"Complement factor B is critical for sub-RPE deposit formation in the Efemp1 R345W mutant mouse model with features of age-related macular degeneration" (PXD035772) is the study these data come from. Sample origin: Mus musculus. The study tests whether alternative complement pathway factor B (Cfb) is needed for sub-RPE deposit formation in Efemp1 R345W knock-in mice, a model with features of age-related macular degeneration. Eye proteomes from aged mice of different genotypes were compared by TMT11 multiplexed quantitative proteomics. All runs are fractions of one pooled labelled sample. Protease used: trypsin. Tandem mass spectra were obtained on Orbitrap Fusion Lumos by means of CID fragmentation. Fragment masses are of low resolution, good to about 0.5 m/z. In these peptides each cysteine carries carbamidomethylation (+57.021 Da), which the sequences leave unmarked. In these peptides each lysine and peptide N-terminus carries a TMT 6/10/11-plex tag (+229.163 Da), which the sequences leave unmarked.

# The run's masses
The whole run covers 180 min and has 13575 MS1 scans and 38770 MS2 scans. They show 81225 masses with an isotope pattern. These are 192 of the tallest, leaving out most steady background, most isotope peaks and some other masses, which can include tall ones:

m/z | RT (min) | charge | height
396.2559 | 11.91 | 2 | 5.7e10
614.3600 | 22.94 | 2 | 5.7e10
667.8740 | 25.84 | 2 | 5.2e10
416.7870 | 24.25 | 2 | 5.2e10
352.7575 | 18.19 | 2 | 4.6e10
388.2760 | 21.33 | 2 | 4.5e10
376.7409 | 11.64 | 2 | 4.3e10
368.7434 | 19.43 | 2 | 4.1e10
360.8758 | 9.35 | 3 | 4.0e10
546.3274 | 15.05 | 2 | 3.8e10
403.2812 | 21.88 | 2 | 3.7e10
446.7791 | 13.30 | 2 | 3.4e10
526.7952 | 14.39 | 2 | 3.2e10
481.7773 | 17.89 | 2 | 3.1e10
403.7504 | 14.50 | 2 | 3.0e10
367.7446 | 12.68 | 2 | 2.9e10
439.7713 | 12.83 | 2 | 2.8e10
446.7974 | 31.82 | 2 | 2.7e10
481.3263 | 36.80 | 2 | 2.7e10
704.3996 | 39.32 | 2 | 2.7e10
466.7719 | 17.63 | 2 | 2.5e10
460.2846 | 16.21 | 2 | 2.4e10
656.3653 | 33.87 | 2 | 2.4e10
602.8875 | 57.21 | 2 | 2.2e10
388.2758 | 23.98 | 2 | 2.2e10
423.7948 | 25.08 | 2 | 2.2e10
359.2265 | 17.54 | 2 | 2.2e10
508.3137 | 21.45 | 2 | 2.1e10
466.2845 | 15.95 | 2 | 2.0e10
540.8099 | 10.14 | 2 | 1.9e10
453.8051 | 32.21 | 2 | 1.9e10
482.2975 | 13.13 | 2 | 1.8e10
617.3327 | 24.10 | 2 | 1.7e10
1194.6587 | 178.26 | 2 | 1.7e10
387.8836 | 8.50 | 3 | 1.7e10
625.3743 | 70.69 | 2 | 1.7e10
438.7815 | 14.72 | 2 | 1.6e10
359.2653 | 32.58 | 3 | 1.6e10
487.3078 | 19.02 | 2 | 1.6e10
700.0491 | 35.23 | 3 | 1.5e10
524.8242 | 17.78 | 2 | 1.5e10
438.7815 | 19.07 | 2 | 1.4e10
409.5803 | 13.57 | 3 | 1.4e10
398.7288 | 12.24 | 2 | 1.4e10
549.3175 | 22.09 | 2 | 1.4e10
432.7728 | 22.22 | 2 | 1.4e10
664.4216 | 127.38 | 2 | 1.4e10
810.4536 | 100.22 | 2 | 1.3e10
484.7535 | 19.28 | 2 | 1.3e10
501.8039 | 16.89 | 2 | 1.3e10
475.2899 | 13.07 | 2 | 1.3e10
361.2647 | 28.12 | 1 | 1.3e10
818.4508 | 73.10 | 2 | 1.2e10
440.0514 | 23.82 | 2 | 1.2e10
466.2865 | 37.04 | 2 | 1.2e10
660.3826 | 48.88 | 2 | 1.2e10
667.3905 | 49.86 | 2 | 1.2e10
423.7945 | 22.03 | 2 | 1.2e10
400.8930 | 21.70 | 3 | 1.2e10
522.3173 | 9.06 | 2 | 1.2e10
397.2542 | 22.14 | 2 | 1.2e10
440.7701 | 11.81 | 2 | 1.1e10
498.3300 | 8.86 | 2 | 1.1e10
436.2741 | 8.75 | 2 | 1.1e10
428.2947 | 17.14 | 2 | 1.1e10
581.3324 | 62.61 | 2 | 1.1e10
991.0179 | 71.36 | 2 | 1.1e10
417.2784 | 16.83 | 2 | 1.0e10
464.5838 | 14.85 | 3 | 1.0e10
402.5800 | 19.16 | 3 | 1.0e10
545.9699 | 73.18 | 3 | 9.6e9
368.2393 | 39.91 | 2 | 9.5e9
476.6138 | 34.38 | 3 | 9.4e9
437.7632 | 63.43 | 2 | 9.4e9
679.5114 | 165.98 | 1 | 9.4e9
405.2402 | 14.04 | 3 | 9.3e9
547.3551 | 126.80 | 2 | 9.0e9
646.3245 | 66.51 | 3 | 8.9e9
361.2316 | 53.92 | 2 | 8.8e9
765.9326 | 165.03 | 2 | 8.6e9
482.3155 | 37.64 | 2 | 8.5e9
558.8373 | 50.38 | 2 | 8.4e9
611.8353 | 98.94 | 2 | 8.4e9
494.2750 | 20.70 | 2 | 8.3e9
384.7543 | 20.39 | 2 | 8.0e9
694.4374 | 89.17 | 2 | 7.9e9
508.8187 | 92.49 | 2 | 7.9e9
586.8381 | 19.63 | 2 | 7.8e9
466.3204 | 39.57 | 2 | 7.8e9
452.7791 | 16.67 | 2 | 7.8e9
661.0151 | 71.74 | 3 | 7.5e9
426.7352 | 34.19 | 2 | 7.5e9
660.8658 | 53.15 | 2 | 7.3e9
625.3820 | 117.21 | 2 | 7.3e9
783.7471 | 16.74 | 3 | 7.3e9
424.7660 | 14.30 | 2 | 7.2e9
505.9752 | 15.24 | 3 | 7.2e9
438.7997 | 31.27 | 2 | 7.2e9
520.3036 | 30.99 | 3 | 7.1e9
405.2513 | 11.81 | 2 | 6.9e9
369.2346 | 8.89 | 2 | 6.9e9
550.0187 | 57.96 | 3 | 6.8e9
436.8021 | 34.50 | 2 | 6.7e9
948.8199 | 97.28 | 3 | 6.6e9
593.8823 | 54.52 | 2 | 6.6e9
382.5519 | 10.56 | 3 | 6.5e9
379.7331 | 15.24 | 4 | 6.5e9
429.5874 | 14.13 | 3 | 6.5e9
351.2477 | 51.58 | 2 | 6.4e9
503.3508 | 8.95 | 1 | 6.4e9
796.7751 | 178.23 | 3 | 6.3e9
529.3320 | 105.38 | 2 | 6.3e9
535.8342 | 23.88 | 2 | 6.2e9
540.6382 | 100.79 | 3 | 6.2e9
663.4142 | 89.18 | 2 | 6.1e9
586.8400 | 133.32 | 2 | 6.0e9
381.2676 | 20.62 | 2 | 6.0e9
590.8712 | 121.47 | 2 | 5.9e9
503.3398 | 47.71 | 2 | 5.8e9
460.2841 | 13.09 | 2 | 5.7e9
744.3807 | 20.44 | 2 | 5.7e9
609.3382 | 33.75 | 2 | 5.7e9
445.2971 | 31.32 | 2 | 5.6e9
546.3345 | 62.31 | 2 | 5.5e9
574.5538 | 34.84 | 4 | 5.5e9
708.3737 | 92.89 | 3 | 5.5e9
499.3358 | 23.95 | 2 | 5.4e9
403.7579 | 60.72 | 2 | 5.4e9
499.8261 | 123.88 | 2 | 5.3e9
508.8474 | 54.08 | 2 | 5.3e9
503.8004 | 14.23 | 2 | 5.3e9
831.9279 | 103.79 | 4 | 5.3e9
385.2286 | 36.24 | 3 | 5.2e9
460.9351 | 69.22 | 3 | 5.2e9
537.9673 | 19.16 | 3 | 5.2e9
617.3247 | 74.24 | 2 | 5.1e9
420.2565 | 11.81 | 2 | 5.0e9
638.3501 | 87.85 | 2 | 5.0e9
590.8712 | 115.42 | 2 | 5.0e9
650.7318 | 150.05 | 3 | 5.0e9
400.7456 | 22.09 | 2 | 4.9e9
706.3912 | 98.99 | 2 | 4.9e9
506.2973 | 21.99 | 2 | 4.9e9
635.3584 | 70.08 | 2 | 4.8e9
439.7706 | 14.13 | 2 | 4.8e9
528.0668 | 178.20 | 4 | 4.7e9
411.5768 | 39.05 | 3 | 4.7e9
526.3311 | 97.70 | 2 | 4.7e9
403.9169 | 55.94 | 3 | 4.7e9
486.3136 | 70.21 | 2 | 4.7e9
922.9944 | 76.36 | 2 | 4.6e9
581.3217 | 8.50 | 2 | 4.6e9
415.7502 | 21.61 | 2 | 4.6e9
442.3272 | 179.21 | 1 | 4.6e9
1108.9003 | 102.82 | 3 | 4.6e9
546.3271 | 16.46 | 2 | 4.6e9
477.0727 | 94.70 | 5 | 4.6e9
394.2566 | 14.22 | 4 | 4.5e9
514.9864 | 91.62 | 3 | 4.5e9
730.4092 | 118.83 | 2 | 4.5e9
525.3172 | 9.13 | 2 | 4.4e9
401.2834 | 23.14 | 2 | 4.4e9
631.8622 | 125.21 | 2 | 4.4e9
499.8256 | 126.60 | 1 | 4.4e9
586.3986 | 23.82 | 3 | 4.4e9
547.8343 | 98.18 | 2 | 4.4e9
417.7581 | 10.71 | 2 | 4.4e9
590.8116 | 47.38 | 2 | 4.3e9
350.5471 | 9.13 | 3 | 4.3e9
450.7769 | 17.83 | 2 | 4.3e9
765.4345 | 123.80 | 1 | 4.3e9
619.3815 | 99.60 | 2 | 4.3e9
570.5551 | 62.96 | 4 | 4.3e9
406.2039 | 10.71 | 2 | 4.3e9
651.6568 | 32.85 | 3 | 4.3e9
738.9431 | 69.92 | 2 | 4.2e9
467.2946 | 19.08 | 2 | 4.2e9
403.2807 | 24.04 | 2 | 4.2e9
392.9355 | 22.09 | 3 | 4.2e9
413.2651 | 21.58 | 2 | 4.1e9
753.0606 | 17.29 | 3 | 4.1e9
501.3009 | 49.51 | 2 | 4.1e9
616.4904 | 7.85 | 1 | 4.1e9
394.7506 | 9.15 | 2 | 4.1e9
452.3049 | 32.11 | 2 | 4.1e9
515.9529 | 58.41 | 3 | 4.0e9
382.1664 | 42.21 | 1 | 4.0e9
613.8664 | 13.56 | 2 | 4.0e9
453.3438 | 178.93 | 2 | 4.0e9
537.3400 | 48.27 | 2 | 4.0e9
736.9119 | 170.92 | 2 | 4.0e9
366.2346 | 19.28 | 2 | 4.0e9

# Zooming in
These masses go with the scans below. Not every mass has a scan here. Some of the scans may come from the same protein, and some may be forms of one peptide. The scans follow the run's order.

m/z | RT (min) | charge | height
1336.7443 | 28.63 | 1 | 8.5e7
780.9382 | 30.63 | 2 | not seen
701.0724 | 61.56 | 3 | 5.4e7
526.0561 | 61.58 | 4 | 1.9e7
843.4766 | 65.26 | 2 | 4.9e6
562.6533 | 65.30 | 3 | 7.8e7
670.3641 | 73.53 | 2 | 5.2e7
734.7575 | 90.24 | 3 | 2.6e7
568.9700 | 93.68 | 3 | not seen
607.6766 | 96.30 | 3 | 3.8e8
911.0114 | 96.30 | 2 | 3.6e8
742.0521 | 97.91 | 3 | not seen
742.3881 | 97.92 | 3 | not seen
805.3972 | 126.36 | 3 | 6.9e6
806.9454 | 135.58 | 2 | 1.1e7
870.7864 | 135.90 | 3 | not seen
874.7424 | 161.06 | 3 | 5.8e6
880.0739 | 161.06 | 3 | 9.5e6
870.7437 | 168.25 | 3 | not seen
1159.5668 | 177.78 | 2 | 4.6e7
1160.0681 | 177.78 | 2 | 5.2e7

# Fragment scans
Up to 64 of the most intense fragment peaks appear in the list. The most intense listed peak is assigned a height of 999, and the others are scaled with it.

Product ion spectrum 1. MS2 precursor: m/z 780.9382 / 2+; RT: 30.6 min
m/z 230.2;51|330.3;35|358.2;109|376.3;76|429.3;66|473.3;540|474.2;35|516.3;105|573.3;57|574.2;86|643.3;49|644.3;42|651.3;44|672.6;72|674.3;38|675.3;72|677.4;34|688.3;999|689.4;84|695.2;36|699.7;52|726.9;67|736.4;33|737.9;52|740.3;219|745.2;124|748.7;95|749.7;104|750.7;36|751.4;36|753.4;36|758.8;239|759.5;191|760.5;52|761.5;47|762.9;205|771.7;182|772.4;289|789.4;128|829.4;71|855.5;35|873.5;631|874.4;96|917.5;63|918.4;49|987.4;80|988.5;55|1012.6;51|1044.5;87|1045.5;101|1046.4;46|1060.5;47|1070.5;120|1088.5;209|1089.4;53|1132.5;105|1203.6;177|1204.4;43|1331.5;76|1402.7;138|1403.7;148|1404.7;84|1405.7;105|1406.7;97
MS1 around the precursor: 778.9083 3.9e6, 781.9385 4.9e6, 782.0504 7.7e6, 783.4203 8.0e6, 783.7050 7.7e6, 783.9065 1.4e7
Proposed peptide: QASGDTPTTPK (0.99)
From: Calcineurin-binding protein cabin-1 (Cabin1, G3X8Q1)
Annotation:
m/z 230.2;51 <none>|330.3;35 <a1>|358.2;109 <b1>|376.3;76 <y1>|429.3;66 <b2>|473.3;540 <y2>|474.2;35 <y2 iso1>|516.3;105 <b3>|573.3;57 <b4>|574.2;86 <y3>|643.3;49 <none>|644.3;42 <none>|651.3;44 <none>|672.6;72 <none>|674.3;38 <none>|675.3;72 <y4>|677.4;34 <none>|688.3;999 <b5>|689.4;84 <b5 iso1>|695.2;36 <none>|699.7;52 <none>|726.9;67 <none>|736.4;33 <none>|737.9;52 <none>|740.3;219 <none>|745.2;124 <none>|748.7;95 <none>|749.7;104 <none>|750.7;36 <none>|751.4;36 <none>|753.4;36 <none>|758.8;239 <none>|759.5;191 <none>|760.5;52 <none>|761.5;47 <none>|762.9;205 <none>|771.7;182 <precursor-H2O(2+)>|772.4;289 <y5>|789.4;128 <b6>|829.4;71 <none>|855.5;35 <y6-H2O>|873.5;631 <y6>|874.4;96 <y6 iso1>|917.5;63 <none>|918.4;49 <none>|987.4;80 <b8>|988.5;55 <none>|1012.6;51 <none>|1044.5;87 <none>|1045.5;101 <y8>|1046.4;46 <y8 iso1>|1060.5;47 <a9>|1070.5;120 <b9-H2O>|1088.5;209 <b9>|1089.4;53 <b9 iso1>|1132.5;105 <y9>|1203.6;177 <y10>|1204.4;43 <y10 iso1>|1331.5;76 <none>|1402.7;138 <none>|1403.7;148 <none>|1404.7;84 <none>|1405.7;105 <none>|1406.7;97 <none>

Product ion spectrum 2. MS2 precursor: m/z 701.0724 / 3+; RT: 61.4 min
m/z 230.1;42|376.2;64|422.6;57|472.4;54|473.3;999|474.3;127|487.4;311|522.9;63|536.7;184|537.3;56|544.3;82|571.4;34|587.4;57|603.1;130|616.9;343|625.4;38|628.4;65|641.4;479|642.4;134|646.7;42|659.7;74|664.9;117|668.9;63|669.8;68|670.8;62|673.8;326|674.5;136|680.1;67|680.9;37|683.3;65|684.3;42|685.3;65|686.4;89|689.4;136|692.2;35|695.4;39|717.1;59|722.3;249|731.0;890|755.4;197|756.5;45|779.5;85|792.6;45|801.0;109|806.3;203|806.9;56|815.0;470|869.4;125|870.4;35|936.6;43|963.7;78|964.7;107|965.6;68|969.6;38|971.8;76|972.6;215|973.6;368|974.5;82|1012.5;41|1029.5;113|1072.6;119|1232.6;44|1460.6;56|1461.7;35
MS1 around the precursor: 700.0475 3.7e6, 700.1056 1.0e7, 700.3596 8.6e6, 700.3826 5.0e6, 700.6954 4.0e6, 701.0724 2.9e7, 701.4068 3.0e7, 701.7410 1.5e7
Proposed peptide: KVGTEVCNGGPAPK (0.99)
From: Rod cGMP-specific 3',5'-cyclic phosphodiesterase subunit beta (Pde6b, P23440)
Annotation:
m/z 230.1;42 <none>|376.2;64 <y1>|422.6;57 <none>|472.4;54 <none>|473.3;999 <y2>|474.3;127 <y2 iso1>|487.4;311 <b5(2+)>|522.9;63 <none>|536.7;184 <b6(2+)>|537.3;56 <none>|544.3;82 <y3>|571.4;34 <none>|587.4;57 <b1>|603.1;130 <none>|616.9;343 <b7(2+)>|625.4;38 <none>|628.4;65 <none>|641.4;479 <y4>|642.4;134 <y4 iso1>|646.7;42 <none>|659.7;74 <none>|664.9;117 <b8-H2O(2+)>|668.9;63 <none>|669.8;68 <none>|670.8;62 <none>|673.8;326 <b8(2+)>|674.5;136 <none>|680.1;67 <y11(2+)>|680.9;37 <none>|683.3;65 <none>|684.3;42 <none>|685.3;65 <none>|686.4;89 <b2>|689.4;136 <none>|692.2;35 <none>|695.4;39 <none>|717.1;59 <none>|722.3;249 <b10-NH3(2+) or b10-H2O(2+)>|731.0;890 <b10(2+)>|755.4;197 <y6>|756.5;45 <y6 iso1>|779.5;85 <b11(2+)>|792.6;45 <none>|801.0;109 <none>|806.3;203 <b12-H2O(2+) or b12-NH3(2+)>|806.9;56 <none>|815.0;470 <b12(2+)>|869.4;125 <y7>|870.4;35 <y7 iso1>|936.6;43 <none>|963.7;78 <none>|964.7;107 <none>|965.6;68 <none>|969.6;38 <none>|971.8;76 <none>|972.6;215 <none>|973.6;368 <b5>|974.5;82 <b5 iso1>|1012.5;41 <y8-NH3>|1029.5;113 <y8>|1072.6;119 <b6>|1232.6;44 <b7>|1460.6;56 <b10>|1461.7;35 <b10 iso1>

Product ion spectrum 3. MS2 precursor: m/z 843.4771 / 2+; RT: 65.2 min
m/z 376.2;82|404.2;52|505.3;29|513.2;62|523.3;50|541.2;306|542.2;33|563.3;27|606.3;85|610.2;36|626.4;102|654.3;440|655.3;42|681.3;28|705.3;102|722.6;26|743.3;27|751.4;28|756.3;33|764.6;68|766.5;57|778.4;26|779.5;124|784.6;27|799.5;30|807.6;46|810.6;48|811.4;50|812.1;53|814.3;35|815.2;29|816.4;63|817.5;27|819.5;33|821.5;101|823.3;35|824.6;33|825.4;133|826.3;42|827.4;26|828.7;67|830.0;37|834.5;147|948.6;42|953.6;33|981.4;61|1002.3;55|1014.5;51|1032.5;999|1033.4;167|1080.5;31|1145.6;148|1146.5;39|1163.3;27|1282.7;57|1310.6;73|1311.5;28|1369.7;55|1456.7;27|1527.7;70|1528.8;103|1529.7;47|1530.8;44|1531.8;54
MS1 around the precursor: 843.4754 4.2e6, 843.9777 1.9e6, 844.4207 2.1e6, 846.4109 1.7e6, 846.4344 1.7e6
Proposed peptide: SSHLPTEVTEK (0.99)
From: Microtubule-associated protein 1B (Map1b, P14873)
Annotation:
m/z 376.2;82 <y1>|404.2;52 <b2>|505.3;29 <y2>|513.2;62 <a3>|523.3;50 <b3-H2O>|541.2;306 <b3>|542.2;33 <b3 iso1>|563.3;27 <none>|606.3;85 <y3>|610.2;36 <none>|626.4;102 <a4>|654.3;440 <b4>|655.3;42 <b4 iso1>|681.3;28 <none>|705.3;102 <y4>|722.6;26 <none>|743.3;27 <none>|751.4;28 <b5>|756.3;33 <none>|764.6;68 <none>|766.5;57 <none>|778.4;26 <none>|779.5;124 <none>|784.6;27 <none>|799.5;30 <none>|807.6;46 <none>|810.6;48 <none>|811.4;50 <none>|812.1;53 <none>|814.3;35 <none>|815.2;29 <none>|816.4;63 <y5-H2O>|817.5;27 <y5-H2O iso1>|819.5;33 <none>|821.5;101 <none>|823.3;35 <none>|824.6;33 <none>|825.4;133 <none>|826.3;42 <none>|827.4;26 <none>|828.7;67 <none>|830.0;37 <none>|834.5;147 <none>|948.6;42 <none>|953.6;33 <none>|981.4;61 <b7>|1002.3;55 <none>|1014.5;51 <y7-H2O>|1032.5;999 <y7>|1033.4;167 <y7 iso1>|1080.5;31 <b8>|1145.6;148 <y8>|1146.5;39 <y8 iso1>|1163.3;27 <none>|1282.7;57 <none>|1310.6;73 <b10>|1311.5;28 <b10 iso1>|1369.7;55 <y10>|1456.7;27 <none>|1527.7;70 <none>|1528.8;103 <none>|1529.7;47 <none>|1530.8;44 <none>|1531.8;54 <none>

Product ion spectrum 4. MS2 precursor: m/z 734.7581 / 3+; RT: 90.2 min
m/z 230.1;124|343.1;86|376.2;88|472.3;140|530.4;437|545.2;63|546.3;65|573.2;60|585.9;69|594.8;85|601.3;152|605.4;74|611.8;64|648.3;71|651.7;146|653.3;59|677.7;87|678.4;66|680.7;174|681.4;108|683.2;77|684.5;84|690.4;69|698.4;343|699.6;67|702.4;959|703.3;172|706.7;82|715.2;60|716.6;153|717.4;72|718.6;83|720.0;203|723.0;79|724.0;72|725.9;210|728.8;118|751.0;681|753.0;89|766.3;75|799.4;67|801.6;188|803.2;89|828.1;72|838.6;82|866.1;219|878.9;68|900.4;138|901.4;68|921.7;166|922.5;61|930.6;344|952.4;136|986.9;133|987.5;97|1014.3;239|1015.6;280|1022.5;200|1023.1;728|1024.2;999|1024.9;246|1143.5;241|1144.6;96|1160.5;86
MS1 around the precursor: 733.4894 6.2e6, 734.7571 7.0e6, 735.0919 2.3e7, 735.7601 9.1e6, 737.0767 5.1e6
Proposed peptide: IEEEGLNEKPGTAK (0.99)
From: High mobility group nucleosome-binding domain-containing protein 5 (Hmgn5, Q9JL35)
Annotation:
m/z 230.1;124 <none>|343.1;86 <b1>|376.2;88 <y1>|472.3;140 <b2>|530.4;437 <y6(2+)>|545.2;63 <none>|546.3;65 <none>|573.2;60 <none>|585.9;69 <y7-H2O(2+)>|594.8;85 <y7(2+)>|601.3;152 <b3>|605.4;74 <y4>|611.8;64 <none>|648.3;71 <none>|651.7;146 <y8(2+)>|653.3;59 <none>|677.7;87 <none>|678.4;66 <none>|680.7;174 <none>|681.4;108 <none>|683.2;77 <none>|684.5;84 <none>|690.4;69 <none>|698.4;343 <none>|699.6;67 <none>|702.4;959 <y5>|703.3;172 <y5 iso1>|706.7;82 <none>|715.2;60 <none>|716.6;153 <none>|717.4;72 <none>|718.6;83 <none>|720.0;203 <none>|723.0;79 <none>|724.0;72 <none>|725.9;210 <none>|728.8;118 <precursor-H2O(3+)>|751.0;681 <b9(2+)>|753.0;89 <none>|766.3;75 <none>|799.4;67 <b10(2+)>|801.6;188 <y11(2+)>|803.2;89 <none>|828.1;72 <b11(2+)>|838.6;82 <none>|866.1;219 <y12(2+)>|878.9;68 <none>|900.4;138 <b6>|901.4;68 <b6 iso1>|921.7;166 <none>|922.5;61 <none>|930.6;344 <y13(2+)>|952.4;136 <none>|986.9;133 <none>|987.5;97 <none>|1014.3;239 <none>|1015.6;280 <none>|1022.5;200 <none>|1023.1;728 <none>|1024.2;999 <none>|1024.9;246 <none>|1143.5;241 <b8>|1144.6;96 <b8 iso1>|1160.5;86 <none>

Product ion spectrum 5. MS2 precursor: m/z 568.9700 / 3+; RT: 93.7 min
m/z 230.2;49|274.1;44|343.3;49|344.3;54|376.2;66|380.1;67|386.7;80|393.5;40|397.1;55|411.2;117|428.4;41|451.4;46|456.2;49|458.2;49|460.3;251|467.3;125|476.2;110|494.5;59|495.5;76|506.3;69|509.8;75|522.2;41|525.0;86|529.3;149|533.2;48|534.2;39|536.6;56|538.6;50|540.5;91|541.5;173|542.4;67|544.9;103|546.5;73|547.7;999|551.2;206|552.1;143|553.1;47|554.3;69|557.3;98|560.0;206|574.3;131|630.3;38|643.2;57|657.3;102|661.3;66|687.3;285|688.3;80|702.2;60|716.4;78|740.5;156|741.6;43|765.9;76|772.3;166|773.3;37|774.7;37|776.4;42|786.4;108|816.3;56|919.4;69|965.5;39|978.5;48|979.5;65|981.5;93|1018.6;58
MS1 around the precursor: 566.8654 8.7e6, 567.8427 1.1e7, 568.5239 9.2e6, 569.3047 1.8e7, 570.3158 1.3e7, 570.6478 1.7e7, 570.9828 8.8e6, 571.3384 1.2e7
Proposed peptide: DIAQDM[+15.9949]VLYHVR (0.99)
From: Rod cGMP-specific 3',5'-cyclic phosphodiesterase subunit beta (Pde6b, P23440)
Annotation:
m/z 230.2;49 <none>|274.1;44 <y2>|343.3;49 <none>|344.3;54 <none>|376.2;66 <none>|380.1;67 <none>|386.7;80 <none>|393.5;40 <none>|397.1;55 <none>|411.2;117 <y3>|428.4;41 <none>|451.4;46 <none>|456.2;49 <none>|458.2;49 <b2>|460.3;251 <b6(2+)>|467.3;125 <y7(2+)>|476.2;110 <none>|494.5;59 <none>|495.5;76 <none>|506.3;69 <none>|509.8;75 <b7(2+)>|522.2;41 <none>|525.0;86 <y8(2+)>|529.3;149 <b3>|533.2;48 <none>|534.2;39 <none>|536.6;56 <none>|538.6;50 <none>|540.5;91 <none>|541.5;173 <none>|542.4;67 <none>|544.9;103 <none>|546.5;73 <none>|547.7;999 <none>|551.2;206 <none>|552.1;143 <none>|553.1;47 <none>|554.3;69 <none>|557.3;98 <y4-NH3 or b8-H2O(2+)>|560.0;206 <none>|574.3;131 <y4>|630.3;38 <none>|643.2;57 <none>|657.3;102 <b4>|661.3;66 <none>|687.3;285 <y5>|688.3;80 <y5 iso1>|702.2;60 <none>|716.4;78 <b10(2+)>|740.5;156 <none>|741.6;43 <none>|765.9;76 <b11(2+)>|772.3;166 <b5>|773.3;37 <b5 iso1>|774.7;37 <none>|776.4;42 <none>|786.4;108 <y6>|816.3;56 <none>|919.4;69 <b6>|965.5;39 <none>|978.5;48 <none>|979.5;65 <none>|981.5;93 <none>|1018.6;58 <b7>

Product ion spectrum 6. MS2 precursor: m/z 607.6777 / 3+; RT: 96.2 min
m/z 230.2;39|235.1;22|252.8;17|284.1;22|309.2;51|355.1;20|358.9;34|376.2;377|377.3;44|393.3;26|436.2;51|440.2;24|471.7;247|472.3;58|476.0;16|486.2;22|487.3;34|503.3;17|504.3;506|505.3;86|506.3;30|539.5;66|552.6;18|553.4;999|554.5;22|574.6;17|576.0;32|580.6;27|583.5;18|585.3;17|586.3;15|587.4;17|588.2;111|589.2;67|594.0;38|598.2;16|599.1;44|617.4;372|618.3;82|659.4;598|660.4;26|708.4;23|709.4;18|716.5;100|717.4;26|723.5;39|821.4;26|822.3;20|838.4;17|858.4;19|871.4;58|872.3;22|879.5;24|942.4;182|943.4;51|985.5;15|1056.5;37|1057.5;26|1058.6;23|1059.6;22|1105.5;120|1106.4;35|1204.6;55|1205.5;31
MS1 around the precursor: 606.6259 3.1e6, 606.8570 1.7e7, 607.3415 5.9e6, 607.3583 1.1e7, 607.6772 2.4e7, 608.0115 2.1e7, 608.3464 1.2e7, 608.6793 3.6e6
Proposed peptide: ETQPGEAYVIQK (0.99)
From: Microtubule-associated protein 1B (Map1b, P14873)
Annotation:
m/z 230.2;39 <none>|235.1;22 <none>|252.8;17 <none>|284.1;22 <none>|309.2;51 <y3(2+)>|355.1;20 <none>|358.9;34 <y4(2+)>|376.2;377 <y1>|377.3;44 <y1 iso1>|393.3;26 <none>|436.2;51 <b6(2+)>|440.2;24 <none>|471.7;247 <b7(2+)>|472.3;58 <none>|476.0;16 <none>|486.2;22 <none>|487.3;34 <y2-NH3>|503.3;17 <none>|504.3;506 <y2>|505.3;86 <y2 iso1>|506.3;30 <none>|539.5;66 <none>|552.6;18 <none>|553.4;999 <b8(2+)>|554.5;22 <none>|574.6;17 <none>|576.0;32 <none>|580.6;27 <none>|583.5;18 <none>|585.3;17 <none>|586.3;15 <none>|587.4;17 <none>|588.2;111 <b3>|589.2;67 <none>|594.0;38 <none>|598.2;16 <none>|599.1;44 <none>|617.4;372 <y3>|618.3;82 <y3 iso1>|659.4;598 <b10(2+)>|660.4;26 <none>|708.4;23 <none>|709.4;18 <none>|716.5;100 <y4>|717.4;26 <y4 iso1>|723.5;39 <none>|821.4;26 <none>|822.3;20 <none>|838.4;17 <none>|858.4;19 <none>|871.4;58 <b6>|872.3;22 <b6 iso1>|879.5;24 <y5>|942.4;182 <b7>|943.4;51 <b7 iso1>|985.5;15 <none>|1056.5;37 <none>|1057.5;26 <none>|1058.6;23 <none>|1059.6;22 <none>|1105.5;120 <b8>|1106.4;35 <b8 iso1>|1204.6;55 <b9>|1205.5;31 <b9 iso1>

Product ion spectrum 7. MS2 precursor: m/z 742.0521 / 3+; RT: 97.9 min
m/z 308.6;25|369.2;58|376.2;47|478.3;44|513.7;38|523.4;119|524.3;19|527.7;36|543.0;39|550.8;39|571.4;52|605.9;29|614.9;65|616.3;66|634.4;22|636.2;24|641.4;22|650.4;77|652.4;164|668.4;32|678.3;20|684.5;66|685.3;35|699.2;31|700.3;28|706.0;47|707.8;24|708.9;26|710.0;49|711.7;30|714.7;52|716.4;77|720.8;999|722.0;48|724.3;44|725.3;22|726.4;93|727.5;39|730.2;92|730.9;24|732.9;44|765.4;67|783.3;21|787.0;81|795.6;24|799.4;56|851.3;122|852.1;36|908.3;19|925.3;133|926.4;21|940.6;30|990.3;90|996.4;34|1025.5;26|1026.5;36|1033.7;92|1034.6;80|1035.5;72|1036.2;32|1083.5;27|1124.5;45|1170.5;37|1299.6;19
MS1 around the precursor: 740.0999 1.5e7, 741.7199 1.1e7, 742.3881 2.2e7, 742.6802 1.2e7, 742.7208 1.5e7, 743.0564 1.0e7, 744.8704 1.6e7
Proposed peptide: DRDQPNVSSACLEFK (0.99)
From: Cartilage intermediate layer protein 1 (Cilp, Q66K08)
Annotation:
m/z 308.6;25 <b3(2+)>|369.2;58 <none>|376.2;47 <y1>|478.3;44 <none>|513.7;38 <none>|523.4;119 <y2>|524.3;19 <y2 iso1>|527.7;36 <b7(2+)>|543.0;39 <none>|550.8;39 <none>|571.4;52 <b8(2+)>|605.9;29 <none>|614.9;65 <b9(2+)>|616.3;66 <b3>|634.4;22 <y3-H2O>|636.2;24 <none>|641.4;22 <none>|650.4;77 <b10(2+)>|652.4;164 <y3>|668.4;32 <none>|678.3;20 <none>|684.5;66 <none>|685.3;35 <none>|699.2;31 <none>|700.3;28 <none>|706.0;47 <none>|707.8;24 <none>|708.9;26 <none>|710.0;49 <none>|711.7;30 <none>|714.7;52 <none>|716.4;77 <none>|720.8;999 <none>|722.0;48 <none>|724.3;44 <none>|725.3;22 <none>|726.4;93 <b4-H2O>|727.5;39 <b4-H2O iso1>|730.2;92 <b11(2+)>|730.9;24 <none>|732.9;44 <none>|765.4;67 <y4>|783.3;21 <none>|787.0;81 <b12(2+)>|795.6;24 <none>|799.4;56 <none>|851.3;122 <b13(2+)>|852.1;36 <none>|908.3;19 <none>|925.3;133 <y5 or b14(2+)>|926.4;21 <none>|940.6;30 <y14(2+)>|990.3;90 <none>|996.4;34 <y6>|1025.5;26 <none>|1026.5;36 <none>|1033.7;92 <none>|1034.6;80 <none>|1035.5;72 <none>|1036.2;32 <none>|1083.5;27 <y7>|1124.5;45 <b8-NH3>|1170.5;37 <y8>|1299.6;19 <b10>

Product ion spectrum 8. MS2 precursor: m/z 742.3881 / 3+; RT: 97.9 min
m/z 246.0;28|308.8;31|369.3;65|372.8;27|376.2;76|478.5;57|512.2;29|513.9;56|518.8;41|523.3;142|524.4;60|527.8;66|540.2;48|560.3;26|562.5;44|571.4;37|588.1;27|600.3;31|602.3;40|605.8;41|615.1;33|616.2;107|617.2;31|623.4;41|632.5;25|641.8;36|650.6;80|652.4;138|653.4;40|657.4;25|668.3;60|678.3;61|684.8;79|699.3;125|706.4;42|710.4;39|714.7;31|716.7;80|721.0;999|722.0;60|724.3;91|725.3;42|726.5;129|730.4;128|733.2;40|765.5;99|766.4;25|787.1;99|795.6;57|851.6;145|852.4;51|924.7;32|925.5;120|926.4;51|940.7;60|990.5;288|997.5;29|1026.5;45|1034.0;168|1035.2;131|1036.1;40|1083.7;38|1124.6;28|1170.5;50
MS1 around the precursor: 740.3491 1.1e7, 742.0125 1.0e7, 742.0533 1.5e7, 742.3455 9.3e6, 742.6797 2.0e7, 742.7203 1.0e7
Proposed peptide: DRDQPNVSSACLEFK picked at isotope +1 (0.99)
From: Cartilage intermediate layer protein 1 (Cilp, Q66K08)
Annotation:
m/z 246.0;28 <none>|308.8;31 <none>|369.3;65 <none>|372.8;27 <none>|376.2;76 <y1>|478.5;57 <none>|512.2;29 <none>|513.9;56 <none>|518.8;41 <none>|523.3;142 <y2>|524.4;60 <y2 iso1>|527.8;66 <b7(2+)>|540.2;48 <none>|560.3;26 <none>|562.5;44 <none>|571.4;37 <b8(2+)>|588.1;27 <none>|600.3;31 <none>|602.3;40 <none>|605.8;41 <none>|615.1;33 <none>|616.2;107 <b3>|617.2;31 <b3 iso1>|623.4;41 <none>|632.5;25 <none>|641.8;36 <none>|650.6;80 <b10(2+)>|652.4;138 <y3>|653.4;40 <y3 iso1>|657.4;25 <none>|668.3;60 <none>|678.3;61 <none>|684.8;79 <none>|699.3;125 <none>|706.4;42 <none>|710.4;39 <none>|714.7;31 <none>|716.7;80 <none>|721.0;999 <b11-H2O(2+)>|722.0;60 <none>|724.3;91 <none>|725.3;42 <none>|726.5;129 <none>|730.4;128 <b11(2+)>|733.2;40 <none>|765.5;99 <y4>|766.4;25 <y4 iso1>|787.1;99 <b12(2+)>|795.6;57 <none>|851.6;145 <b13(2+)>|852.4;51 <none>|924.7;32 <none>|925.5;120 <y5>|926.4;51 <y5 iso1>|940.7;60 <none>|990.5;288 <none>|997.5;29 <none>|1026.5;45 <none>|1034.0;168 <none>|1035.2;131 <none>|1036.1;40 <none>|1083.7;38 <y7>|1124.6;28 <none>|1170.5;50 <none>

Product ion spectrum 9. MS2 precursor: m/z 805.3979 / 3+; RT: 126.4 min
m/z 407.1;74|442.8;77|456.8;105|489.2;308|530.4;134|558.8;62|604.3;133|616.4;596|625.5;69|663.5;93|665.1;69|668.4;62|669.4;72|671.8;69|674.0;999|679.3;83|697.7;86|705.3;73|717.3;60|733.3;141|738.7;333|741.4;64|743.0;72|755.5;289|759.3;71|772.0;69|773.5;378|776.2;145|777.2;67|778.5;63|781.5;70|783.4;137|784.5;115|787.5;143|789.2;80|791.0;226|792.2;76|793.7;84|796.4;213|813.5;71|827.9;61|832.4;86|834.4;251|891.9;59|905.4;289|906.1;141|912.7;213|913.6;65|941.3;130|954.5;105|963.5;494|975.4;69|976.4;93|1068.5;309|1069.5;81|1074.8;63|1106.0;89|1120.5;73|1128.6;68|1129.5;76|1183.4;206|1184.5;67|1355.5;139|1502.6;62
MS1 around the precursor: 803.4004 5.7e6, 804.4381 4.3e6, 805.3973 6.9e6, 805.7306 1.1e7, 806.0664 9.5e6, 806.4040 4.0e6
Proposed peptide: REALNVFGDDYATEDGTGVR (0.99)
From: UDP-glucose 4-epimerase (Gale, Q8R059)
Annotation:
m/z 407.1;74 <none>|442.8;77 <none>|456.8;105 <b6(2+)>|489.2;308 <y5>|530.4;134 <b7(2+)>|558.8;62 <b8(2+)>|604.3;133 <y6>|616.4;596 <b9(2+)>|625.5;69 <none>|663.5;93 <none>|665.1;69 <none>|668.4;62 <none>|669.4;72 <y13-H2O(2+)>|671.8;69 <none>|674.0;999 <b10(2+)>|679.3;83 <none>|697.7;86 <none>|705.3;73 <none>|717.3;60 <none>|733.3;141 <y7>|738.7;333 <none>|741.4;64 <none>|743.0;72 <y14-H2O(2+)>|755.5;289 <b11(2+)>|759.3;71 <none>|772.0;69 <none>|773.5;378 <none>|776.2;145 <none>|777.2;67 <none>|778.5;63 <none>|781.5;70 <none>|783.4;137 <none>|784.5;115 <none>|787.5;143 <none>|789.2;80 <none>|791.0;226 <b12(2+)>|792.2;76 <none>|793.7;84 <none>|796.4;213 <b5-NH3>|813.5;71 <b5>|827.9;61 <none>|832.4;86 <b13-H2O(2+)>|834.4;251 <y8>|891.9;59 <none>|905.4;289 <y9>|906.1;141 <b14(2+) or y17-H2O(2+)>|912.7;213 <b6>|913.6;65 <b6 iso1>|941.3;130 <none>|954.5;105 <b15-H2O(2+)>|963.5;494 <b15(2+)>|975.4;69 <none>|976.4;93 <none>|1068.5;309 <y10>|1069.5;81 <y10 iso1>|1074.8;63 <none>|1106.0;89 <none>|1120.5;73 <b19(2+)>|1128.6;68 <none>|1129.5;76 <none>|1183.4;206 <y11>|1184.5;67 <y11 iso1>|1355.5;139 <y13>|1502.6;62 <y14>

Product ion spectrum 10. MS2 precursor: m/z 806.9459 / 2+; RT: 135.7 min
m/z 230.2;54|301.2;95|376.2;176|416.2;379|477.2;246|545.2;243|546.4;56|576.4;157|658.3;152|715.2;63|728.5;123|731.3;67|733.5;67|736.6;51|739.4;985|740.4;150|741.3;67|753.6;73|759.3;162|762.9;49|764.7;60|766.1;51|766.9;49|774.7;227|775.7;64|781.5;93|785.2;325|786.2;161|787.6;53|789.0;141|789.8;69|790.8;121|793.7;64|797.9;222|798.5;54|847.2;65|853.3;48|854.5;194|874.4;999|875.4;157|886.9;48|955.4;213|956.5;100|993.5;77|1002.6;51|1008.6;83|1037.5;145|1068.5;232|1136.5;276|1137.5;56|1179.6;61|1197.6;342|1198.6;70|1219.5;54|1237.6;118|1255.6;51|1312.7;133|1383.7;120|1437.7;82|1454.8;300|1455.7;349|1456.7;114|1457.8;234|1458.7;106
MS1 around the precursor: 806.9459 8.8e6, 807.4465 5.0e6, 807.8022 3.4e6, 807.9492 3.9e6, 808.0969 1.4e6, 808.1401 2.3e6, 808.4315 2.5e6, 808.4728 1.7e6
Proposed peptide: ADELTDYVTK (0.99)
From: Rod cGMP-specific 3',5'-cyclic phosphodiesterase subunit beta (Pde6b, P23440)
Annotation:
m/z 230.2;54 <none>|301.2;95 <b1>|376.2;176 <y1>|416.2;379 <b2>|477.2;246 <y2>|545.2;243 <b3>|546.4;56 <b3 iso1>|576.4;157 <y3>|658.3;152 <b4>|715.2;63 <none>|728.5;123 <none>|731.3;67 <a5>|733.5;67 <none>|736.6;51 <none>|739.4;985 <y4>|740.4;150 <y4 iso1>|741.3;67 <none>|753.6;73 <none>|759.3;162 <b5>|762.9;49 <none>|764.7;60 <none>|766.1;51 <none>|766.9;49 <none>|774.7;227 <none>|775.7;64 <none>|781.5;93 <none>|785.2;325 <none>|786.2;161 <none>|787.6;53 <none>|789.0;141 <none>|789.8;69 <none>|790.8;121 <none>|793.7;64 <none>|797.9;222 <precursor-H2O(2+)>|798.5;54 <none>|847.2;65 <none>|853.3;48 <none>|854.5;194 <y5>|874.4;999 <b6>|875.4;157 <b6 iso1>|886.9;48 <none>|955.4;213 <y6>|956.5;100 <y6 iso1>|993.5;77 <none>|1002.6;51 <none>|1008.6;83 <none>|1037.5;145 <b7>|1068.5;232 <y7>|1136.5;276 <b8>|1137.5;56 <b8 iso1>|1179.6;61 <y8-H2O>|1197.6;342 <y8>|1198.6;70 <y8 iso1>|1219.5;54 <b9-H2O>|1237.6;118 <b9>|1255.6;51 <none>|1312.7;133 <y9>|1383.7;120 <none>|1437.7;82 <none>|1454.8;300 <none>|1455.7;349 <none>|1456.7;114 <none>|1457.8;234 <none>|1458.7;106 <none>

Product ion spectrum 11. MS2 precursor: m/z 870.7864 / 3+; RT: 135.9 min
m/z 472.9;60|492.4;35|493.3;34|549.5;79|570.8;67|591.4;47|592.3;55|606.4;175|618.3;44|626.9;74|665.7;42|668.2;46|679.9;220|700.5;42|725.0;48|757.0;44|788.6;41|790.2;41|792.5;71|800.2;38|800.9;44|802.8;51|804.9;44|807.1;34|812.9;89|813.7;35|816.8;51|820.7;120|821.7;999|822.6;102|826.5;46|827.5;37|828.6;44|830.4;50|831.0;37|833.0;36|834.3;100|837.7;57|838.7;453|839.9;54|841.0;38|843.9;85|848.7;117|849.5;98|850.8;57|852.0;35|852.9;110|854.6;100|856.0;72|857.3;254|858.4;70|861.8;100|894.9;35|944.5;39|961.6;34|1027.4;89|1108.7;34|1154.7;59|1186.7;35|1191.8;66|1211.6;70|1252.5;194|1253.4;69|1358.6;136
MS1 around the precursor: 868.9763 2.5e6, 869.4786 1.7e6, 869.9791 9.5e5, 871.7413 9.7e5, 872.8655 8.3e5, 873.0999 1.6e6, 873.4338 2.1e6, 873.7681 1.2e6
Proposed peptide: RGDSLGEPVAFPQGLPAGAEEQR (0.90)
From: Calcineurin-binding protein cabin-1 (Cabin1, G3X8Q1)
Annotation:
m/z 472.9;60 <none>|492.4;35 <none>|493.3;34 <none>|549.5;79 <none>|570.8;67 <b9(2+)>|591.4;47 <none>|592.3;55 <none>|606.4;175 <b10(2+)>|618.3;44 <none>|626.9;74 <y12(2+)>|665.7;42 <none>|668.2;46 <none>|679.9;220 <b11(2+)>|700.5;42 <none>|725.0;48 <none>|757.0;44 <none>|788.6;41 <none>|790.2;41 <none>|792.5;71 <b13(2+)>|800.2;38 <none>|800.9;44 <none>|802.8;51 <none>|804.9;44 <none>|807.1;34 <none>|812.9;89 <none>|813.7;35 <none>|816.8;51 <none>|820.7;120 <b14(2+)>|821.7;999 <none>|822.6;102 <none>|826.5;46 <none>|827.5;37 <none>|828.6;44 <none>|830.4;50 <none>|831.0;37 <none>|833.0;36 <none>|834.3;100 <y16(2+)>|837.7;57 <none>|838.7;453 <none>|839.9;54 <none>|841.0;38 <none>|843.9;85 <none>|848.7;117 <none>|849.5;98 <none>|850.8;57 <none>|852.0;35 <none>|852.9;110 <none>|854.6;100 <none>|856.0;72 <none>|857.3;254 <y8>|858.4;70 <y8 iso1>|861.8;100 <none>|894.9;35 <none>|944.5;39 <b7>|961.6;34 <b17(2+)>|1027.4;89 <y10>|1108.7;34 <none>|1154.7;59 <none>|1186.7;35 <none>|1191.8;66 <none>|1211.6;70 <b10>|1252.5;194 <y12>|1253.4;69 <y12 iso1>|1358.6;136 <b11>

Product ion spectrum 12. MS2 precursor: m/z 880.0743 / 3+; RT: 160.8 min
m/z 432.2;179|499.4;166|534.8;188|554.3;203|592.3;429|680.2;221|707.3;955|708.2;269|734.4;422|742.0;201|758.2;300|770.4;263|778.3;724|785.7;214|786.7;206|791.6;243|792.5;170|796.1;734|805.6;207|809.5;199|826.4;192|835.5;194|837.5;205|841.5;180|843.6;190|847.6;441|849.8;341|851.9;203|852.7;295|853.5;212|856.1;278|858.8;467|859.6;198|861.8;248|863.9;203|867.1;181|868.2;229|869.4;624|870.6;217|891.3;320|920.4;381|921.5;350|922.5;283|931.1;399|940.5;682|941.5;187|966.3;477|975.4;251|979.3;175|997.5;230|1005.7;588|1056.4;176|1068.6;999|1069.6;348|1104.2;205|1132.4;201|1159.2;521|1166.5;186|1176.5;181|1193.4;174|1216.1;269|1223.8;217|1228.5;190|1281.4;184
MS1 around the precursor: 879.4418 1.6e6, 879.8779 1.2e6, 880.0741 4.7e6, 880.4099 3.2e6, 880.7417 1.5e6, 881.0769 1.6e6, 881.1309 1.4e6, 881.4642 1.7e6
Proposed peptide: LSPENVAGACEDGW[+31.9898]LADCGSLR (0.85)
From: Rod cGMP-specific 3',5'-cyclic phosphodiesterase subunit beta (Pde6b, P23440)
Annotation:
m/z 432.2;179 <y4>|499.4;166 <none>|534.8;188 <none>|554.3;203 <none>|592.3;429 <y5>|680.2;221 <none>|707.3;955 <y6>|708.2;269 <y6 iso1>|734.4;422 <none>|742.0;201 <none>|758.2;300 <none>|770.4;263 <b5>|778.3;724 <y7>|785.7;214 <y13(2+)>|786.7;206 <none>|791.6;243 <none>|792.5;170 <none>|796.1;734 <none>|805.6;207 <none>|809.5;199 <none>|826.4;192 <none>|835.5;194 <none>|837.5;205 <none>|841.5;180 <none>|843.6;190 <none>|847.6;441 <none>|849.8;341 <y15(2+)>|851.9;203 <none>|852.7;295 <none>|853.5;212 <none>|856.1;278 <none>|858.8;467 <none>|859.6;198 <none>|861.8;248 <none>|863.9;203 <none>|867.1;181 <none>|868.2;229 <none>|869.4;624 <b6>|870.6;217 <b6 iso1>|891.3;320 <y8>|920.4;381 <none>|921.5;350 <none>|922.5;283 <none>|931.1;399 <b15(2+)>|940.5;682 <b7>|941.5;187 <b7 iso1>|966.3;477 <b16(2+)>|975.4;251 <none>|979.3;175 <none>|997.5;230 <b8>|1005.7;588 <none>|1056.4;176 <y19(2+)>|1068.6;999 <b9>|1069.6;348 <b9 iso1>|1104.2;205 <b18(2+)>|1132.4;201 <b19(2+)>|1159.2;521 <none>|1166.5;186 <y10>|1176.5;181 <b20(2+)>|1193.4;174 <none>|1216.1;269 <none>|1223.8;217 <b21-H2O(2+)>|1228.5;190 <b10>|1281.4;184 <y11>

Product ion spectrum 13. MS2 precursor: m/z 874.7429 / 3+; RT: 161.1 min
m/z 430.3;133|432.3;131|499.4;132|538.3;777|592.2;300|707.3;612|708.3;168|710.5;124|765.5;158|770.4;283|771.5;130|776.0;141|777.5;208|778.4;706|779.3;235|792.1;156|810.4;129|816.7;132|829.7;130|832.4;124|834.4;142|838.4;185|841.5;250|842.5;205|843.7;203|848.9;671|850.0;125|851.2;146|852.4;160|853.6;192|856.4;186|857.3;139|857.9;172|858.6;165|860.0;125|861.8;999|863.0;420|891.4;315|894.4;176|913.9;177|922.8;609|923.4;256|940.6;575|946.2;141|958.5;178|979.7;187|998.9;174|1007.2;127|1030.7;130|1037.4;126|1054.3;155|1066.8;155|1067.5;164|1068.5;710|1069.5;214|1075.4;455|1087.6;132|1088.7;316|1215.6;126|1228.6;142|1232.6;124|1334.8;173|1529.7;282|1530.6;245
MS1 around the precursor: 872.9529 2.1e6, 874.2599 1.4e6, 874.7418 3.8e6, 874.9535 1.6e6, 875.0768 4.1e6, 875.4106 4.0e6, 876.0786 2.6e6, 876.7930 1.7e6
Relative to scan 12, this peptide measures about 15.99 Da lighter. Shared peaks include scan 12's b7, b9, b10, y4, y5, y6, y7 and y8. Shifted by that mass, divided by the ion's charge: that scan's b15(2+) to 922.8, b16(2+) to 958.5.
Proposed peptide: LSPENVAGACEDGW[+15.9949]LADCGSLR (0.90)
From: Rod cGMP-specific 3',5'-cyclic phosphodiesterase subunit beta (Pde6b, P23440)
Annotation:
m/z 430.3;133 <b2>|432.3;131 <y4>|499.4;132 <a3 or b8(2+)>|538.3;777 <none>|592.2;300 <y5>|707.3;612 <y6>|708.3;168 <y6 iso1>|710.5;124 <none>|765.5;158 <b13(2+)>|770.4;283 <b5>|771.5;130 <b5 iso1>|776.0;141 <none>|777.5;208 <none>|778.4;706 <y7>|779.3;235 <y7 iso1>|792.1;156 <none>|810.4;129 <none>|816.7;132 <none>|829.7;130 <none>|832.4;124 <none>|834.4;142 <none>|838.4;185 <none>|841.5;250 <a6>|842.5;205 <none>|843.7;203 <none>|848.9;671 <none>|850.0;125 <none>|851.2;146 <none>|852.4;160 <none>|853.6;192 <none>|856.4;186 <none>|857.3;139 <none>|857.9;172 <none>|858.6;165 <none>|860.0;125 <none>|861.8;999 <none>|863.0;420 <none>|891.4;315 <y8>|894.4;176 <none>|913.9;177 <b15-H2O(2+)>|922.8;609 <b15(2+)>|923.4;256 <none>|940.6;575 <b7>|946.2;141 <none>|958.5;178 <b16(2+)>|979.7;187 <none>|998.9;174 <none>|1007.2;127 <none>|1030.7;130 <none>|1037.4;126 <none>|1054.3;155 <none>|1066.8;155 <none>|1067.5;164 <none>|1068.5;710 <b9>|1069.5;214 <b9 iso1>|1075.4;455 <none>|1087.6;132 <none>|1088.7;316 <none>|1215.6;126 <b21-H2O(2+)>|1228.6;142 <b10>|1232.6;124 <none>|1334.8;173 <none>|1529.7;282 <b13>|1530.6;245 <b13 iso1>

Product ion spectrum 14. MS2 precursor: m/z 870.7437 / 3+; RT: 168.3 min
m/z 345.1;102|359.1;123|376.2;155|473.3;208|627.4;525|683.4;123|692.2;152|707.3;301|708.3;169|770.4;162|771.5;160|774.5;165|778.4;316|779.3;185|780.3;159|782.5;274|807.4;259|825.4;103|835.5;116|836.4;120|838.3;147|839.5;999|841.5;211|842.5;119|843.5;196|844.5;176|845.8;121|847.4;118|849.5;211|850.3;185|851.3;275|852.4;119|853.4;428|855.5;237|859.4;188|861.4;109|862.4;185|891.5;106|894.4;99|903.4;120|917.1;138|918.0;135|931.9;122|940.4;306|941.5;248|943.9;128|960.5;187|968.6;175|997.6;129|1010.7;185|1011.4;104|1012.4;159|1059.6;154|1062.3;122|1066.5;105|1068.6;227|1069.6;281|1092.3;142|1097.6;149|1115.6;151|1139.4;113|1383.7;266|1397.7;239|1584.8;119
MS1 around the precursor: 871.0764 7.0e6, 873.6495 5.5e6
Proposed peptide: LSPENVAGACEDGW[+3.9949]LADCGSLR (0.35)
From: Rod cGMP-specific 3',5'-cyclic phosphodiesterase subunit beta (Pde6b, P23440), if the peptide is right
Annotation:
m/z 345.1;102 <none>|359.1;123 <none>|376.2;155 <none>|473.3;208 <none>|627.4;525 <y11(2+)>|683.4;123 <none>|692.2;152 <y12(2+)>|707.3;301 <y6>|708.3;169 <y6 iso1>|770.4;162 <b5>|771.5;160 <none>|774.5;165 <none>|778.4;316 <y7>|779.3;185 <y7 iso1>|780.3;159 <none>|782.5;274 <none>|807.4;259 <y14(2+)>|825.4;103 <none>|835.5;116 <none>|836.4;120 <none>|838.3;147 <none>|839.5;999 <none>|841.5;211 <a6>|842.5;119 <none>|843.5;196 <none>|844.5;176 <none>|845.8;121 <none>|847.4;118 <none>|849.5;211 <none>|850.3;185 <none>|851.3;275 <none>|852.4;119 <none>|853.4;428 <none>|855.5;237 <none>|859.4;188 <none>|861.4;109 <none>|862.4;185 <none>|891.5;106 <y8>|894.4;99 <none>|903.4;120 <none>|917.1;138 <b15(2+)>|918.0;135 <none>|931.9;122 <none>|940.4;306 <b7>|941.5;248 <none>|943.9;128 <none>|960.5;187 <none>|968.6;175 <none>|997.6;129 <b8>|1010.7;185 <none>|1011.4;104 <none>|1012.4;159 <none>|1059.6;154 <none>|1062.3;122 <none>|1066.5;105 <none>|1068.6;227 <b9>|1069.6;281 <none>|1092.3;142 <none>|1097.6;149 <none>|1115.6;151 <none>|1139.4;113 <none>|1383.7;266 <none>|1397.7;239 <none>|1584.8;119 <none>

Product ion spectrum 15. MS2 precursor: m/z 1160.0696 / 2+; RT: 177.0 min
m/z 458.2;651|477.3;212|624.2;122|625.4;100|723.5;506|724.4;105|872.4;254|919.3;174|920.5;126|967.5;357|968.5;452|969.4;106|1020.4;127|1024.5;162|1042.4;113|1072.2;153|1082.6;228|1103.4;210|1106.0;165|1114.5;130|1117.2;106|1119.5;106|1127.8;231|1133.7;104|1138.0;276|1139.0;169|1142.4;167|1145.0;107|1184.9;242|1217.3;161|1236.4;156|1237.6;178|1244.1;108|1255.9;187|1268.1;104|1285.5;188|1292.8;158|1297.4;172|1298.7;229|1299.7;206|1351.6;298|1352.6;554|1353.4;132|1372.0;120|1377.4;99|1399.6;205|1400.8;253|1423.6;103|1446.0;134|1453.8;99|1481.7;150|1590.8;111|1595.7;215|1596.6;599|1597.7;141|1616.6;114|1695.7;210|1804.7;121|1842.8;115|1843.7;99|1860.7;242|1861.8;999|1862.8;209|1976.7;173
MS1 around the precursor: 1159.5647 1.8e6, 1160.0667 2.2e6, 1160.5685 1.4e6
Proposed peptide: LDGPCFTSEDEDVFTK picked at isotope +1 (0.99)
From: Rod cGMP-specific 3',5'-cyclic phosphodiesterase subunit beta (Pde6b, P23440)
Annotation:
m/z 458.2;651 <b2>|477.3;212 <y2>|624.2;122 <none>|625.4;100 <none>|723.5;506 <y4>|724.4;105 <y4 iso1>|872.4;254 <none>|919.3;174 <b6>|920.5;126 <b6 iso1>|967.5;357 <y6>|968.5;452 <none>|969.4;106 <none>|1020.4;127 <b7>|1024.5;162 <none>|1042.4;113 <none>|1072.2;153 <none>|1082.6;228 <y7>|1103.4;210 <none>|1106.0;165 <none>|1114.5;130 <none>|1117.2;106 <none>|1119.5;106 <none>|1127.8;231 <none>|1133.7;104 <none>|1138.0;276 <none>|1139.0;169 <none>|1142.4;167 <none>|1145.0;107 <none>|1184.9;242 <none>|1217.3;161 <none>|1236.4;156 <b9>|1237.6;178 <none>|1244.1;108 <none>|1255.9;187 <none>|1268.1;104 <none>|1285.5;188 <none>|1292.8;158 <none>|1297.4;172 <none>|1298.7;229 <y9>|1299.7;206 <y9 iso1>|1351.6;298 <b10>|1352.6;554 <none>|1353.4;132 <none>|1372.0;120 <none>|1377.4;99 <none>|1399.6;205 <y10>|1400.8;253 <none>|1423.6;103 <none>|1446.0;134 <none>|1453.8;99 <none>|1481.7;150 <none>|1590.8;111 <none>|1595.7;215 <b12>|1596.6;599 <none>|1597.7;141 <none>|1616.6;114 <none>|1695.7;210 <none>|1804.7;121 <none>|1842.8;115 <y14-H2O>|1843.7;99 <y14-H2O iso1>|1860.7;242 <y14>|1861.8;999 <none>|1862.8;209 <none>|1976.7;173 <none>

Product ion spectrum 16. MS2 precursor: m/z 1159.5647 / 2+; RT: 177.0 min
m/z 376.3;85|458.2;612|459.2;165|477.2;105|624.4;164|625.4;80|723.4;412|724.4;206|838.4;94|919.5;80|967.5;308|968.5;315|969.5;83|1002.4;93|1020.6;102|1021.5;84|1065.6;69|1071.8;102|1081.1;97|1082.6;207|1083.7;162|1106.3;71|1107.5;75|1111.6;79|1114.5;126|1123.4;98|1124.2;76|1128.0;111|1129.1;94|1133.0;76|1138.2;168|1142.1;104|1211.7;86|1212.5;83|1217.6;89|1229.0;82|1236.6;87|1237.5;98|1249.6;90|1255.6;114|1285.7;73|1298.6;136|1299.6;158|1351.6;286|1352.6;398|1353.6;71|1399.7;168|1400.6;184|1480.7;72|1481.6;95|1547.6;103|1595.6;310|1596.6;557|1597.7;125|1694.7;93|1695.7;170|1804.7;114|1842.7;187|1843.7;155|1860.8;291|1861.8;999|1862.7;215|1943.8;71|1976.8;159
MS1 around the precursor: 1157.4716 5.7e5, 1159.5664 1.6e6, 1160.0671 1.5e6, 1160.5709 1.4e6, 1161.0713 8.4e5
Proposed peptide: LDGPCFTSEDEDVFTK (0.99)
From: Rod cGMP-specific 3',5'-cyclic phosphodiesterase subunit beta (Pde6b, P23440)
Annotation:
m/z 376.3;85 <y1>|458.2;612 <b2>|459.2;165 <b2 iso1>|477.2;105 <y2>|624.4;164 <y3>|625.4;80 <y3 iso1>|723.4;412 <y4>|724.4;206 <y4 iso1>|838.4;94 <y5>|919.5;80 <b6>|967.5;308 <y6>|968.5;315 <none>|969.5;83 <none>|1002.4;93 <b7-H2O>|1020.6;102 <b7>|1021.5;84 <b7 iso1>|1065.6;69 <y7-NH3>|1071.8;102 <none>|1081.1;97 <none>|1082.6;207 <y7>|1083.7;162 <y7 iso1>|1106.3;71 <none>|1107.5;75 <b8>|1111.6;79 <none>|1114.5;126 <none>|1123.4;98 <none>|1124.2;76 <none>|1128.0;111 <none>|1129.1;94 <none>|1133.0;76 <none>|1138.2;168 <none>|1142.1;104 <none>|1211.7;86 <y8>|1212.5;83 <none>|1217.6;89 <none>|1229.0;82 <none>|1236.6;87 <b9>|1237.5;98 <none>|1249.6;90 <none>|1255.6;114 <none>|1285.7;73 <none>|1298.6;136 <y9>|1299.6;158 <none>|1351.6;286 <b10>|1352.6;398 <none>|1353.6;71 <none>|1399.7;168 <y10>|1400.6;184 <y10 iso1>|1480.7;72 <b11>|1481.6;95 <none>|1547.6;103 <none>|1595.6;310 <b12>|1596.6;557 <none>|1597.7;125 <none>|1694.7;93 <b13>|1695.7;170 <none>|1804.7;114 <none>|1842.7;187 <y14-H2O>|1843.7;155 <y14-H2O iso1>|1860.8;291 <y14>|1861.8;999 <none>|1862.7;215 <none>|1943.8;71 <none>|1976.8;159 <none>

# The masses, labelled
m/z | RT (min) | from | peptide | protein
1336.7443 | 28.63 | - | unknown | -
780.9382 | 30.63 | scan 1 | QASGDTPTTPK | Cabin1
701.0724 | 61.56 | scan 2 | KVGTEVCNGGPAPK | Pde6b
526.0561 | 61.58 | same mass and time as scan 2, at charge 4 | KVGTEVCNGGPAPK | Pde6b
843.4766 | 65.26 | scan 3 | SSHLPTEVTEK | Map1b
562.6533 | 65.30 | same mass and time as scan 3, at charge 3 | SSHLPTEVTEK | Map1b
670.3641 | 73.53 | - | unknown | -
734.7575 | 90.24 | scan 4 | IEEEGLNEKPGTAK | Hmgn5
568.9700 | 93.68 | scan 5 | DIAQDM[+15.9949]VLYHVR | Pde6b
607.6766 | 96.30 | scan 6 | ETQPGEAYVIQK | Map1b
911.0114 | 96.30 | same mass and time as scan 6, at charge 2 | ETQPGEAYVIQK | Map1b
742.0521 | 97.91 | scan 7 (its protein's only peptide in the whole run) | DRDQPNVSSACLEFK | Cilp (rests on one peptide)
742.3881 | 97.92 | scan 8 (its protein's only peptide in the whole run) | DRDQPNVSSACLEFK picked at isotope +1 | Cilp (rests on one peptide)
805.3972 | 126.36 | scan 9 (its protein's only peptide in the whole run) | REALNVFGDDYATEDGTGVR | Gale (rests on one peptide)
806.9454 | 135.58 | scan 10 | ADELTDYVTK | Pde6b
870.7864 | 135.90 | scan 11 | RGDSLGEPVAFPQGLPAGAEEQR | Cabin1
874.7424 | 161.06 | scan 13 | LSPENVAGACEDGW[+15.9949]LADCGSLR | Pde6b
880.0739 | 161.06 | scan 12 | LSPENVAGACEDGW[+31.9898]LADCGSLR | Pde6b
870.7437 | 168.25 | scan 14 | LSPENVAGACEDGW[+3.9949]LADCGSLR (only a guess) | Pde6b, if the peptide is right
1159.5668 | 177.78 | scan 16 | LDGPCFTSEDEDVFTK | Pde6b
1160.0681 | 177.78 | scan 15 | LDGPCFTSEDEDVFTK picked at isotope +1 | Pde6b

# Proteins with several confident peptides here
- Scans 1 and 11: 2 peptides of Calcineurin-binding protein cabin-1 (Cabin1, G3X8Q1). These scans cover residues 1483-1505 and 1920-1930 of its 2187 residues.
- Scans 2, 5, 10, 12, 13, 15 and 16: 5 peptides of Rod cGMP-specific 3',5'-cyclic phosphodiesterase subunit beta (Pde6b, P23440). These scans cover residues 27-48, 164-173, 196-211, 446-457 and 836-849 of its 856 residues. Scan 14 may belong here too.
- Scans 3 and 6: 2 peptides of Microtubule-associated protein 1B (Map1b, P14873). These scans cover residues 866-877 and 1340-1350 of its 2464 residues.